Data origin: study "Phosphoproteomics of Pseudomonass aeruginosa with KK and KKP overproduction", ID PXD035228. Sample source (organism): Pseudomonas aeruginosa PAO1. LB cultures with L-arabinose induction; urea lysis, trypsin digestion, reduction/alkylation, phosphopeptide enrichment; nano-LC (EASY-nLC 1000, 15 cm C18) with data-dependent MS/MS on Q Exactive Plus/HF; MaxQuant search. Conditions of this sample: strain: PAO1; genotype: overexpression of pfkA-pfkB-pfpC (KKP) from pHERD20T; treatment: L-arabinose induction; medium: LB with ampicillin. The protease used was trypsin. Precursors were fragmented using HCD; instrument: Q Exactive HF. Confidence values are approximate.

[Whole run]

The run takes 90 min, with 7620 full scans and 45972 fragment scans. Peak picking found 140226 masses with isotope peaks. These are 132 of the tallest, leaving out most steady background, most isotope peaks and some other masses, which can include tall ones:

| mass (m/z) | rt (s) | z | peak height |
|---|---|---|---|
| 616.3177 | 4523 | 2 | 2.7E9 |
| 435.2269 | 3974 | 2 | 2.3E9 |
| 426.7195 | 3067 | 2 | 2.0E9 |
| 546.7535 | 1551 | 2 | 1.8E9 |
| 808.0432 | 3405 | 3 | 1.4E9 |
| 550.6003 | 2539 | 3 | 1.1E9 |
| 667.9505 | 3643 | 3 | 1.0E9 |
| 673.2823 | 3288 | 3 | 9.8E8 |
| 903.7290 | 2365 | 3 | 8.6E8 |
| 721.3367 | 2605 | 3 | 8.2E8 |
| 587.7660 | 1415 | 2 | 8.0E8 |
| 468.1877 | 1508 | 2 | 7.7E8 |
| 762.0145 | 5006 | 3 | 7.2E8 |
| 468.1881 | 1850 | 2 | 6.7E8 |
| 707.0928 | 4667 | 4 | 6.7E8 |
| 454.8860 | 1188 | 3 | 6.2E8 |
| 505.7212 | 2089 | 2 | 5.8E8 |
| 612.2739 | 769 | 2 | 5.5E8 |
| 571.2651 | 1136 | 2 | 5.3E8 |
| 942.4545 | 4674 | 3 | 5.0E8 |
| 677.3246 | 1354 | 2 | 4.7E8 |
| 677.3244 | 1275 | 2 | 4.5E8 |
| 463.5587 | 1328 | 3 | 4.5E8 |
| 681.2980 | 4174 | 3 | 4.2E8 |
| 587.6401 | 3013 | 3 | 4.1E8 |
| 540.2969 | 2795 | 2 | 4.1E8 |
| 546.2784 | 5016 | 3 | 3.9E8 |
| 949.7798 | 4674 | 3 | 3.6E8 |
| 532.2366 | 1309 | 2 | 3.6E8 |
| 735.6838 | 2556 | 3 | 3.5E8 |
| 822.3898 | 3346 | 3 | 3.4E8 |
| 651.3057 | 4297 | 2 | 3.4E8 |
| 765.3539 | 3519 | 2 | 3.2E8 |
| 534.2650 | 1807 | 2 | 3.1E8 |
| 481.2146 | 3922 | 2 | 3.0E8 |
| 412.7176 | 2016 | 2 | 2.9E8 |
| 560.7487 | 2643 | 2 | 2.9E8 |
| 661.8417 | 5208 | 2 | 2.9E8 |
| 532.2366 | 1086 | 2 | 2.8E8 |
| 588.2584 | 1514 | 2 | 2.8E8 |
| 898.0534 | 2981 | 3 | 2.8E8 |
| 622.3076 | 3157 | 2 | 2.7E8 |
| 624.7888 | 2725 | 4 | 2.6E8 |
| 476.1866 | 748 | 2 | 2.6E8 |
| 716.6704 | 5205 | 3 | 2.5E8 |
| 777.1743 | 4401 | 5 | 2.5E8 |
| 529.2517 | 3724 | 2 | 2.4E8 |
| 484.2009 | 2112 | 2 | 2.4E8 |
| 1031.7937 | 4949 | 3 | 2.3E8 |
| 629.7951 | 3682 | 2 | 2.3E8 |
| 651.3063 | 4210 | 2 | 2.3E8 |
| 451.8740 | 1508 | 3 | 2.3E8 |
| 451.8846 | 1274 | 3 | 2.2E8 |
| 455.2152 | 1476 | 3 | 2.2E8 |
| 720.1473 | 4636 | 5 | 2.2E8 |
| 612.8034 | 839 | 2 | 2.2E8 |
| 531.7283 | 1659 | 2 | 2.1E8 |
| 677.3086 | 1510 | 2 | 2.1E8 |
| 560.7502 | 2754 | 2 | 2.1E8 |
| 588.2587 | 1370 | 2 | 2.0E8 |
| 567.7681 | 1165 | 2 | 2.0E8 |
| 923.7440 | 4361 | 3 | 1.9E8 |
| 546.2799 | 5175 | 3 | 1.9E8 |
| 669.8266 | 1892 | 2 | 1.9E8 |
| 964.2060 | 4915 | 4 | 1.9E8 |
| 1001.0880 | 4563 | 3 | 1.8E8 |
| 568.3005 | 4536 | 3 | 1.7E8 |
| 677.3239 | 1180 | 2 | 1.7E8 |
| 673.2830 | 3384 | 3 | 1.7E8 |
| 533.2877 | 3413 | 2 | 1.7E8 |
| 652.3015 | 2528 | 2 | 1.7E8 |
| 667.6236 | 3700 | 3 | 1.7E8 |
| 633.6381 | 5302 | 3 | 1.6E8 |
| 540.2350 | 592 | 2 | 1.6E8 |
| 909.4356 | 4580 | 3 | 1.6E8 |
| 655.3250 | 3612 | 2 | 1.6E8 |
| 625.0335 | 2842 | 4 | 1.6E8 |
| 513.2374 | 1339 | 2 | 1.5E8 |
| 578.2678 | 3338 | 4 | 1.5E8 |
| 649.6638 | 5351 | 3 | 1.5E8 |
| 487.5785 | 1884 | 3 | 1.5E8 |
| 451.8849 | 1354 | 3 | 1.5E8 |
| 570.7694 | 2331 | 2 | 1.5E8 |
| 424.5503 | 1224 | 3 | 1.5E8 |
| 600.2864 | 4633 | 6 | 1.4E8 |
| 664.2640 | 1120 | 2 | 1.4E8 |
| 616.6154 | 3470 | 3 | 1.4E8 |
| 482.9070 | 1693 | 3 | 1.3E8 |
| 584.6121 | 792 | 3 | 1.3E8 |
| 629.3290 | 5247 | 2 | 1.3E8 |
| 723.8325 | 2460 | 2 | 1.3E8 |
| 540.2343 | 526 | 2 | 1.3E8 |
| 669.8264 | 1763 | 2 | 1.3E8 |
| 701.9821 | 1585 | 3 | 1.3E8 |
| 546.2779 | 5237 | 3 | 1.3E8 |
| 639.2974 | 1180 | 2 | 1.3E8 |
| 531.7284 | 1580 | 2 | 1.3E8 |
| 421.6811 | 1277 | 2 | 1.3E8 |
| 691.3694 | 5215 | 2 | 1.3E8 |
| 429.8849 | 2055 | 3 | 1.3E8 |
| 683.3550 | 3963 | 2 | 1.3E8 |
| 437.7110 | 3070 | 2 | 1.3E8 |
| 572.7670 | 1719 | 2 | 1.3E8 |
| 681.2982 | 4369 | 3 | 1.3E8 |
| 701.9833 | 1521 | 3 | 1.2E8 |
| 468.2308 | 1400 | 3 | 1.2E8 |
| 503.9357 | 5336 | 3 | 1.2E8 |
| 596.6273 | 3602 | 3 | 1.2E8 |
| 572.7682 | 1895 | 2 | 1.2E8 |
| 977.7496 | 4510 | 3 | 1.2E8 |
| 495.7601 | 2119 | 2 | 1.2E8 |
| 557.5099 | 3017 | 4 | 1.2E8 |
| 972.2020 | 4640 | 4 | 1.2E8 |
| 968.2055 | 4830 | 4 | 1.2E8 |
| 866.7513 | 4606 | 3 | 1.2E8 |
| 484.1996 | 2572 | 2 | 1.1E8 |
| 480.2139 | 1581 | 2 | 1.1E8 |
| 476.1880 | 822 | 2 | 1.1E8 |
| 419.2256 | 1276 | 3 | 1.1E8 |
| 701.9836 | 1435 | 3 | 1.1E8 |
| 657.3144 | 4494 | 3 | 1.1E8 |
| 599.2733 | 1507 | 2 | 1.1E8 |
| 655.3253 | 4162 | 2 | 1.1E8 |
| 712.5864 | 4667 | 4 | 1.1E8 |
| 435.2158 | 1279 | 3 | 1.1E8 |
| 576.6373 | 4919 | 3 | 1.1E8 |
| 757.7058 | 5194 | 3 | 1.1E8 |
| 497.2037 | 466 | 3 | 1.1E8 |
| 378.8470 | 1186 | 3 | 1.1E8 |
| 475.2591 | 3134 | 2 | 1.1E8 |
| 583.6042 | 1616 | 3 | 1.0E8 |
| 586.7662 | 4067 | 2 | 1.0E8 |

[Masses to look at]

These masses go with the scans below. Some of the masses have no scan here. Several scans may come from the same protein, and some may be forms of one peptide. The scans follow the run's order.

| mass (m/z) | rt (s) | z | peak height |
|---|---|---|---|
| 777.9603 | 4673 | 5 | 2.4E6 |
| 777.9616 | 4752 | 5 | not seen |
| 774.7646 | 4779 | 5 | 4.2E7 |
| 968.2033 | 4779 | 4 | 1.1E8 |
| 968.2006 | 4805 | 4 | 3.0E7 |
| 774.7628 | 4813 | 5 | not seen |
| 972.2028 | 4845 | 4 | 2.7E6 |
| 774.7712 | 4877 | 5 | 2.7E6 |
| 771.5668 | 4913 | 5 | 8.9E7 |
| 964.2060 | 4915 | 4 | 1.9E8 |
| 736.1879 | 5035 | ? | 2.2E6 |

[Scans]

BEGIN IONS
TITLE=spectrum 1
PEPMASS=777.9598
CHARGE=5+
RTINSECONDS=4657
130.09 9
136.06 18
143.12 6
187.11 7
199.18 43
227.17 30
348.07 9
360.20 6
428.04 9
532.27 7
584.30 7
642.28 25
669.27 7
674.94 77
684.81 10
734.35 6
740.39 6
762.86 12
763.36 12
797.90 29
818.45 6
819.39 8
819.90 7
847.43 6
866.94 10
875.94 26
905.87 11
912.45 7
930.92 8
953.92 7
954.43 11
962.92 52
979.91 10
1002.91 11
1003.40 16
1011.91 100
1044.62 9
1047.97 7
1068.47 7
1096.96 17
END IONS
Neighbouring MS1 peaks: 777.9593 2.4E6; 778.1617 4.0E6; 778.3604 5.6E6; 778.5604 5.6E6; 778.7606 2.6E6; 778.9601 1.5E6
Annotation: a2 = 199.18, b2 = 227.17, y4 = 360.20, y19³⁺ = 674.94, b15²⁺ = 740.39, b16²⁺ = 797.90, b8 = 818.45, b17²⁺ = 847.43, b18-H2O²⁺ = 866.94, b18²⁺ = 875.94, y17²⁺ = 905.87, y9 = 912.45, y19-H3PO4²⁺ = 962.92, y19-CH4SO²⁺ = 979.91, y19-H2O²⁺ = 1002.91, y19-NH3²⁺ = 1003.40, y19²⁺ = 1011.91, b10 = 1044.62, y21-H3PO4²⁺ = 1047.97, y21²⁺ = 1096.96
Peptide: LLATQPHGLISGSGM[Oxidation]DVGLPDGQM[Oxidation]GNS[Phospho]EVGHMNLGAGR (0.70); or LLATQPHGLISGSGM[Oxidation]DVGLPDGQMGNS[Phospho]EVGHM[Oxidation]NLGAGR (0.20)
The site of the modification is ambiguous.
Protein: 2,3-bisphosphoglycerate-independent phosphoglycerate mutase (gpmI, Q9HU53)

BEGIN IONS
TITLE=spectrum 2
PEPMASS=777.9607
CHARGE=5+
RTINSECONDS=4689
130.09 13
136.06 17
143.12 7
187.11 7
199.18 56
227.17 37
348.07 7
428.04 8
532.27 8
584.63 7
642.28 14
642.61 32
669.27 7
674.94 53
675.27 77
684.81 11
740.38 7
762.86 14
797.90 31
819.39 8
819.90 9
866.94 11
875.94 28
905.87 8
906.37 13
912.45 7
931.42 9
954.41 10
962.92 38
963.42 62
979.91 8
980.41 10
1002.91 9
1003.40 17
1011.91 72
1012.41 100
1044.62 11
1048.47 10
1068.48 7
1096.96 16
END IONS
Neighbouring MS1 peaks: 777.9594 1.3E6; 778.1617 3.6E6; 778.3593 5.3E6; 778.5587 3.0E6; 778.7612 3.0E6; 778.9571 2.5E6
Annotation: a2 = 199.18, b2 = 227.17, y19³⁺ = 674.94, y19³⁺ isotope = 675.27, b15²⁺ = 740.38, b16²⁺ = 797.90, b18-H2O²⁺ = 866.94, b18²⁺ = 875.94, y17²⁺ = 905.87, y17²⁺ isotope = 906.37, y9 = 912.45, y19-H3PO4²⁺ = 962.92, y19-H3PO4²⁺ isotope = 963.42, y19-CH4SO²⁺ = 979.91, y19-CH4SO²⁺ isotope = 980.41, y19-H2O²⁺ = 1002.91, y19-NH3²⁺ = 1003.40, y19²⁺ = 1011.91, y19²⁺ isotope = 1012.41, b10 = 1044.62, y21²⁺ = 1096.96
Peptide: LLATQPHGLISGSGM[Oxidation]DVGLPDGQM[Oxidation]GNS[Phospho]EVGHMNLGAGR (0.45); or LLATQPHGLISGSGM[Oxidation]DVGLPDGQMGNS[Phospho]EVGHM[Oxidation]NLGAGR (0.10)
The site of the modification is ambiguous.
Protein: 2,3-bisphosphoglycerate-independent phosphoglycerate mutase (gpmI, Q9HU53), if the peptide is right

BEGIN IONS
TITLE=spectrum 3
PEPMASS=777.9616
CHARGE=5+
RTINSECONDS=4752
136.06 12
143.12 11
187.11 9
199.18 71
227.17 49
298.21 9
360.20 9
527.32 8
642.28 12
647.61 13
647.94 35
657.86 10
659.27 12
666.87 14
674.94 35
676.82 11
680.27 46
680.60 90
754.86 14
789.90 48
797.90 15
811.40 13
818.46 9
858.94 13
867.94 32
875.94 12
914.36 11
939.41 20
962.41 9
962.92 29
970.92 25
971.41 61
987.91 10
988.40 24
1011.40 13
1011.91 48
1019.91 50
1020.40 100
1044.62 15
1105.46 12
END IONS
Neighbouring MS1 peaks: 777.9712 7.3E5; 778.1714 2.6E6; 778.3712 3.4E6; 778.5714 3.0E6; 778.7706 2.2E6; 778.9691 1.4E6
Annotation: a2 = 199.18, b2 = 227.17, b3 = 298.21, y4 = 360.20, b5 = 527.32, b14-H2O²⁺ = 657.86, b14²⁺ = 666.87, y19³⁺ = 680.27, y19³⁺ isotope = 680.60, b16²⁺ = 789.90, b8 = 818.46, b18-H2O²⁺ = 858.94, b18²⁺ = 867.94, y19-H3PO4²⁺ = 970.92, y19-CH4SO²⁺ = 987.91, y19-NH3²⁺ = 1011.40, y19²⁺ = 1019.91, y19²⁺ isotope = 1020.40, b10 = 1044.62
Peptide: LLATQPHGLISGSGMDVGLPDGQM[Oxidation]GNS[Phospho]EVGHM[Oxidation]NLGAGR (0.80); or LLATQPHGLISGSGM[Oxidation]DVGLPDGQMGNS[Phospho]EVGHM[Oxidation]NLGAGR (0.05)
The site of the modification is ambiguous.
Protein: 2,3-bisphosphoglycerate-independent phosphoglycerate mutase (gpmI, Q9HU53)

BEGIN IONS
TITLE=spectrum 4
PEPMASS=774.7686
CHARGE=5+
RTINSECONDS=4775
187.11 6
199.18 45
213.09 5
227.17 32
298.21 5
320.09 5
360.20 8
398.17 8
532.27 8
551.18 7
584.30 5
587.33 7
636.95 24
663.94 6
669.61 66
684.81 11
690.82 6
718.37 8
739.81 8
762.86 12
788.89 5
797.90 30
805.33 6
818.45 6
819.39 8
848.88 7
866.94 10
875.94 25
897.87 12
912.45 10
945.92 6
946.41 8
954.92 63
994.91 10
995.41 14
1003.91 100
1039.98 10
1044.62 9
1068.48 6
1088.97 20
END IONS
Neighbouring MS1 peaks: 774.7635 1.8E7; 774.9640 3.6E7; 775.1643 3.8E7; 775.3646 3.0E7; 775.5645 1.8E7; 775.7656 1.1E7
Annotation: a2 = 199.18, int. PD = 213.09, b2 = 227.17, b3 = 298.21, int. GM[Oxidation]D = 320.09, y4 = 360.20, int. PDGQ = 398.17, y6 = 587.33, y19³⁺ = 669.61, y14-H3PO4²⁺ = 690.82, y7 = 718.37, y14²⁺ = 739.81, b16-H2O²⁺ = 788.89, b16²⁺ = 797.90, y15²⁺ = 805.33, b8 = 818.45, y17-H3PO4²⁺ = 848.88, b18-H2O²⁺ = 866.94, b18²⁺ = 875.94, y17²⁺ = 897.87, y9 = 912.45, y19-H3PO4²⁺ = 954.92, y19-H2O²⁺ = 994.91, y19-NH3²⁺ = 995.41, y19²⁺ = 1003.91, y21-H3PO4²⁺ = 1039.98, b10 = 1044.62, y21²⁺ = 1088.97
Peptide: LLATQPHGLISGSGM[Oxidation]DVGLPDGQMGNS[Phospho]EVGHMNLGAGR (0.90)
Protein: 2,3-bisphosphoglycerate-independent phosphoglycerate mutase (gpmI, Q9HU53)

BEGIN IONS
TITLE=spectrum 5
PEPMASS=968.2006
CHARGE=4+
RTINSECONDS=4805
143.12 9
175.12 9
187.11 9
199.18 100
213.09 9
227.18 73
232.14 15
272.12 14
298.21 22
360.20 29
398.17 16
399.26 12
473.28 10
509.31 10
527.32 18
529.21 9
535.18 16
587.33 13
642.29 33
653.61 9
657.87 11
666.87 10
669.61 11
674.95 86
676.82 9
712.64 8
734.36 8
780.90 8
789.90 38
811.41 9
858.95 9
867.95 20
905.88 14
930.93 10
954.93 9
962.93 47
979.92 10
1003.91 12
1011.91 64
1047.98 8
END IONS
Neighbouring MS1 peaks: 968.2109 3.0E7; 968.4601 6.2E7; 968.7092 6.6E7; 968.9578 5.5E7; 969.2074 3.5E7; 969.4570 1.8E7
Same neutral mass as scan 4, at another charge and at about the same time. A modification may sit on another residue here, which would move the fragments between the two sites. Recurring here: scan 4's b2, b3, y4 and y6.
Annotation: y1 = 175.12, a2 = 199.18, int. PD = 213.09, b2 = 227.18, y2 = 232.14, int. DVG = 272.12, b3 = 298.21, y4 = 360.20, int. PDGQ = 398.17, b4 = 399.26, y5 = 473.28, b5-H2O = 509.31, b5 = 527.32, int. PDGQM = 529.21, y6 = 587.33, b14-H2O²⁺ = 657.87, b14²⁺ = 666.87, y19³⁺ = 674.95, y20³⁺ = 712.64, y7 = 734.36, b16-H2O²⁺ = 780.90, b16²⁺ = 789.90, b18-H2O²⁺ = 858.95, b18²⁺ = 867.95, y17²⁺ = 905.88, y19-H3PO4²⁺ = 962.93, y19-CH4SO²⁺ = 979.92, y19²⁺ = 1011.91, y21-H3PO4²⁺ = 1047.98
Peptide: LLATQPHGLISGSGMDVGLPDGQMGNS[Phospho]EVGHM[Oxidation]NLGAGR (0.80); or LLATQPHGLISGSGMDVGLPDGQM[Oxidation]GNS[Phospho]EVGHMNLGAGR (0.10)
The site of the modification is ambiguous.
Protein: 2,3-bisphosphoglycerate-independent phosphoglycerate mutase (gpmI, Q9HU53)

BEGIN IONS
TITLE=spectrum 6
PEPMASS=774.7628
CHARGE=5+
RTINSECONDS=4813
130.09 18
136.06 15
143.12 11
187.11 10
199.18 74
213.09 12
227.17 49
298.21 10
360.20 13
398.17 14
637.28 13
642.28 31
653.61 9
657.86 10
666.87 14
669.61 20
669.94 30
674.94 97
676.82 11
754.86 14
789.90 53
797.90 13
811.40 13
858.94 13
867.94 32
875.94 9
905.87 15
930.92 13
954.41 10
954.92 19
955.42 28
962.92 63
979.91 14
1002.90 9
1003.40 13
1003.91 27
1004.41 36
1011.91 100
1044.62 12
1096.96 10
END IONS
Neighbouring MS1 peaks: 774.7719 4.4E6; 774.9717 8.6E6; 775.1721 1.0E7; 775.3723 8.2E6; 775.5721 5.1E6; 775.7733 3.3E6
The same precursor as scan 4. A modification may sit on another residue here, which would move the fragments between the two sites. The peaks in common include scan 4's b2, b3, b10 and y4.
Annotation: a2 = 199.18, int. PD = 213.09, b2 = 227.17, b3 = 298.21, y4 = 360.20, int. PDGQ = 398.17, b14-H2O²⁺ = 657.86, b14²⁺ = 666.87, y19³⁺ = 674.94, b16²⁺ = 789.90, b18-H2O²⁺ = 858.94, b18²⁺ = 867.94, y17²⁺ = 905.87, y19-H3PO4²⁺ = 962.92, y19-CH4SO²⁺ = 979.91, y19-H2O²⁺ = 1002.90, y19-NH3²⁺ = 1003.40, y19-NH3²⁺ isotope = 1003.91, y19-NH3²⁺ 2nd isotope = 1004.41, y19²⁺ = 1011.91, b10 = 1044.62, y21²⁺ = 1096.96
Peptide: LLATQPHGLISGSGMDVGLPDGQMGNS[Phospho]EVGHM[Oxidation]NLGAGR (0.60); or LLATQPHGLISGSGMDVGLPDGQM[Oxidation]GNS[Phospho]EVGHMNLGAGR (0.25)
The site of the modification is ambiguous.
Protein: 2,3-bisphosphoglycerate-independent phosphoglycerate mutase (gpmI, Q9HU53)

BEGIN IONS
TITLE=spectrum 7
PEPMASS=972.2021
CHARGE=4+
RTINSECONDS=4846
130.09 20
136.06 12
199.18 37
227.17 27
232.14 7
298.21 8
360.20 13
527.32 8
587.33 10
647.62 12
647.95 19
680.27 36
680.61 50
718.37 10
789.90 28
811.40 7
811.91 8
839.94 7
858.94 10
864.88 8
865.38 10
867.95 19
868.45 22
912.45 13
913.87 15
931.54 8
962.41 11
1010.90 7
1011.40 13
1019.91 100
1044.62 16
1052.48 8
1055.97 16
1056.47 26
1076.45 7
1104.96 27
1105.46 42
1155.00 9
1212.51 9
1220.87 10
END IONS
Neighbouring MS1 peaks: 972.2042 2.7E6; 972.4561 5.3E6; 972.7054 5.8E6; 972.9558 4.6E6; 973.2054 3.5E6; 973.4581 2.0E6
Relative to scan 4, the neutral mass is about 15.97 Da heavier. The peaks in common include that scan's b2, b3, b10, y4 and y6.
Annotation: a2 = 199.18, b2 = 227.17, y2 = 232.14, b3 = 298.21, y4 = 360.20, b5 = 527.32, y6 = 587.33, y19³⁺ = 680.27, y19³⁺ isotope = 680.61, b16²⁺ = 789.90, b18-H2O²⁺ = 858.94, y17-H3PO4²⁺ = 864.88, y17-H3PO4²⁺ isotope = 865.38, b18²⁺ = 867.95, b18²⁺ isotope = 868.45, y17²⁺ = 913.87, b9 = 931.54, y19-H2O²⁺ = 1010.90, y19-NH3²⁺ = 1011.40, y19²⁺ = 1019.91, b10 = 1044.62, y21-H3PO4²⁺ = 1055.97, y21-H3PO4²⁺ isotope = 1056.47, y20²⁺ = 1076.45, y21²⁺ = 1104.96, y21²⁺ isotope = 1105.46
Peptide: LLATQPHGLISGSGMDVGLPDGQM[Oxidation]GNS[Phospho]EVGHM[Oxidation]NLGAGR (0.80)
Protein: 2,3-bisphosphoglycerate-independent phosphoglycerate mutase (gpmI, Q9HU53), if the peptide is right

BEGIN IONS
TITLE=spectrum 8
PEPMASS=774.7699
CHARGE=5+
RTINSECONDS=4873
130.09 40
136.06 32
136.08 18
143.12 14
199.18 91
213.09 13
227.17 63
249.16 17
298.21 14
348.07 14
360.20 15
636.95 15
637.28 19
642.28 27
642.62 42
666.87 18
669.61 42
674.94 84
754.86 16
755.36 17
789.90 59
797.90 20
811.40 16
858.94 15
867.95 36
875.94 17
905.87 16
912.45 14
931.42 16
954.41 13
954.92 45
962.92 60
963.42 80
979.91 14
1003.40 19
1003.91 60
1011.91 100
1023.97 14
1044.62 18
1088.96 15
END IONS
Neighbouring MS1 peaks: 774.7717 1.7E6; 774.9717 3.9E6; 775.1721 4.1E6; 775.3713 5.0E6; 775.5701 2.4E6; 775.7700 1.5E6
Same precursor as scan 4, but 2 min later. A modification may sit on another residue here, which would move the fragments between the two sites. The peaks in common include that scan's b2, b3, b10, y4 and y9.
Annotation: a2 = 199.18, int. PD = 213.09, b2 = 227.17, b3 = 298.21, y4 = 360.20, b14²⁺ = 666.87, y19³⁺ = 674.94, b16²⁺ = 789.90, b18-H2O²⁺ = 858.94, b18²⁺ = 867.95, y17²⁺ = 905.87, y9 = 912.45, y19-H3PO4²⁺ = 962.92, y19-H3PO4²⁺ isotope = 963.42, y19-CH4SO²⁺ = 979.91, y19-NH3²⁺ = 1003.40, y19²⁺ = 1011.91, b10 = 1044.62
Peptide: LLATQPHGLISGSGMDVGLPDGQM[Oxidation]GNS[Phospho]EVGHMNLGAGR (0.75); or LLATQPHGLISGSGM[Oxidation]DVGLPDGQMGNS[Phospho]EVGHMNLGAGR (0.10)
The site of the modification is ambiguous.
Protein: 2,3-bisphosphoglycerate-independent phosphoglycerate mutase (gpmI, Q9HU53)

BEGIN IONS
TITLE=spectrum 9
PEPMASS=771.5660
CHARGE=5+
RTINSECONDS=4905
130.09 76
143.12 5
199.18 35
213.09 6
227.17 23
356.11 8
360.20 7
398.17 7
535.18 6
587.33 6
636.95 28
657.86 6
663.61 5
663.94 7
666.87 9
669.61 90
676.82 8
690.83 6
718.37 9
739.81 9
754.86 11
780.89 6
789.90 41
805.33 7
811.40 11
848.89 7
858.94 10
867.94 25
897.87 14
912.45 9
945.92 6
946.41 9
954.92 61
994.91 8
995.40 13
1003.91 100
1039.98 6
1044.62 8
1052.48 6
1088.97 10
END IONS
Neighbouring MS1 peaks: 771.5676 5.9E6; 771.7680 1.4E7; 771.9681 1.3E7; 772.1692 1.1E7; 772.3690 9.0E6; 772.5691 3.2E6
Relative to scan 4, this peptide measures about 16.01 Da lighter. Recurring here: scan 4's y7, y9, y14²⁺, y15²⁺, y17²⁺, y19²⁺, y19³⁺ and y21²⁺. Shifted by that mass, divided by the ion's charge: that scan's b16²⁺ to 789.90, b18²⁺ to 867.94.
Annotation: a2 = 199.18, int. PD = 213.09, b2 = 227.17, y4 = 360.20, int. PDGQ = 398.17, y6 = 587.33, b14-H2O²⁺ = 657.86, b14²⁺ = 666.87, y19³⁺ = 669.61, y14-H3PO4²⁺ = 690.83, y7 = 718.37, y14²⁺ = 739.81, b16-H2O²⁺ = 780.89, b16²⁺ = 789.90, y15²⁺ = 805.33, y17-H3PO4²⁺ = 848.89, b18-H2O²⁺ = 858.94, b18²⁺ = 867.94, y17²⁺ = 897.87, y9 = 912.45, y19-H3PO4²⁺ = 954.92, y19-H2O²⁺ = 994.91, y19-NH3²⁺ = 995.40, y19²⁺ = 1003.91, y21-H3PO4²⁺ = 1039.98, b10 = 1044.62, y21²⁺ = 1088.97
Peptide: LLATQPHGLISGSGMDVGLPDGQMGNS[Phospho]EVGHMNLGAGR (0.90)
Protein: 2,3-bisphosphoglycerate-independent phosphoglycerate mutase (gpmI, Q9HU53)

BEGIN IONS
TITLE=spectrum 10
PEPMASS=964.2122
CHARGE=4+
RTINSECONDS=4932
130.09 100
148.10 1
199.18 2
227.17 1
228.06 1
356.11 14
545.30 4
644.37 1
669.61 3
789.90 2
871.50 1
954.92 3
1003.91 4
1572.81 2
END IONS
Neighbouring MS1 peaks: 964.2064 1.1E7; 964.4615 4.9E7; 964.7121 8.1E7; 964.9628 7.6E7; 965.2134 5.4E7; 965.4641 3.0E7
Same neutral mass as scan 9, at another charge and at about the same time. Shared peaks include that scan's b2, b16²⁺, y19²⁺ and y19³⁺.
Annotation: a2 = 199.18, b2 = 227.17, y19³⁺ = 669.61, b16²⁺ = 789.90, y19-H3PO4²⁺ = 954.92, y19²⁺ = 1003.91
Peptide: LLATQPHGLISGSGMDVGLPDGQMGNS[Phospho]EVGHMNLGAGR (0.60)
Protein: 2,3-bisphosphoglycerate-independent phosphoglycerate mutase (gpmI, Q9HU53), if the peptide is right

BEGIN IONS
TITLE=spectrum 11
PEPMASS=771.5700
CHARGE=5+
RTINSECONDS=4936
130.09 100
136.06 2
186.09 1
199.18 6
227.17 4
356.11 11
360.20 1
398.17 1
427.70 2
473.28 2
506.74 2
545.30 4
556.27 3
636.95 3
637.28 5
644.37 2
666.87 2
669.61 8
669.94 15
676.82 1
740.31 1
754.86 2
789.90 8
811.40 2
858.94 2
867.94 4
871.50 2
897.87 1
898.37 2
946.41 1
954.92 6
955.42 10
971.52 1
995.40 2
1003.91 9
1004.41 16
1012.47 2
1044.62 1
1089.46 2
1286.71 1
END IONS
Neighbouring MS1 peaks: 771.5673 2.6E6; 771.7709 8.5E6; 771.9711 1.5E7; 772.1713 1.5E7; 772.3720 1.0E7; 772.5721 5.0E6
Same precursor as scan 9. The peaks in common include scan 9's b10, b14²⁺, b16²⁺, b18²⁺, y4, y17²⁺, y19²⁺ and y19³⁺.
Annotation: int. GAG = 186.09, a2 = 199.18, b2 = 227.17, y4 = 360.20, int. PDGQ = 398.17, y5 = 473.28, b14²⁺ = 666.87, y19³⁺ = 669.61, y19³⁺ isotope = 669.94, b16²⁺ = 789.90, b18-H2O²⁺ = 858.94, b18²⁺ = 867.94, y17²⁺ = 897.87, y17²⁺ isotope = 898.37, y19-H3PO4²⁺ = 954.92, y19-H3PO4²⁺ isotope = 955.42, y19-NH3²⁺ = 995.40, y19²⁺ = 1003.91, y19²⁺ isotope = 1004.41, b10 = 1044.62
Peptide: LLATQPHGLISGSGMDVGLPDGQMGNS[Phospho]EVGHMNLGAGR (0.60)
Protein: 2,3-bisphosphoglycerate-independent phosphoglycerate mutase (gpmI, Q9HU53), if the peptide is right

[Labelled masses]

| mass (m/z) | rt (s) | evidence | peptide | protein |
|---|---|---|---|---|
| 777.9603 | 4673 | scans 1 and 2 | LLATQPHGLISGSGM[Oxidation]DVGLPDGQM[Oxidation]GNS[Phospho]EVGHMNLGAGR (site uncertain) | gpmI |
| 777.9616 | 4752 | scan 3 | LLATQPHGLISGSGMDVGLPDGQM[Oxidation]GNS[Phospho]EVGHM[Oxidation]NLGAGR (site uncertain) | gpmI |
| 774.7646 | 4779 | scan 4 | LLATQPHGLISGSGM[Oxidation]DVGLPDGQMGNS[Phospho]EVGHMNLGAGR | gpmI |
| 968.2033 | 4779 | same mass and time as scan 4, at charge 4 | LLATQPHGLISGSGM[Oxidation]DVGLPDGQMGNS[Phospho]EVGHMNLGAGR | gpmI |
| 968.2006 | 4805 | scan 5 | LLATQPHGLISGSGMDVGLPDGQMGNS[Phospho]EVGHM[Oxidation]NLGAGR (site uncertain) | gpmI |
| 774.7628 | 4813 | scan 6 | LLATQPHGLISGSGMDVGLPDGQMGNS[Phospho]EVGHM[Oxidation]NLGAGR (site uncertain) | gpmI |
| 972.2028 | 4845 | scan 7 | LLATQPHGLISGSGMDVGLPDGQM[Oxidation]GNS[Phospho]EVGHM[Oxidation]NLGAGR (uncertain) | gpmI, if the peptide is right |
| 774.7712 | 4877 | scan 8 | LLATQPHGLISGSGMDVGLPDGQM[Oxidation]GNS[Phospho]EVGHMNLGAGR (site uncertain) | gpmI |
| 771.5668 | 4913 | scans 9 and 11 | LLATQPHGLISGSGMDVGLPDGQMGNS[Phospho]EVGHMNLGAGR | gpmI |
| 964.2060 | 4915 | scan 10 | LLATQPHGLISGSGMDVGLPDGQMGNS[Phospho]EVGHMNLGAGR (uncertain) | gpmI, if the peptide is right |
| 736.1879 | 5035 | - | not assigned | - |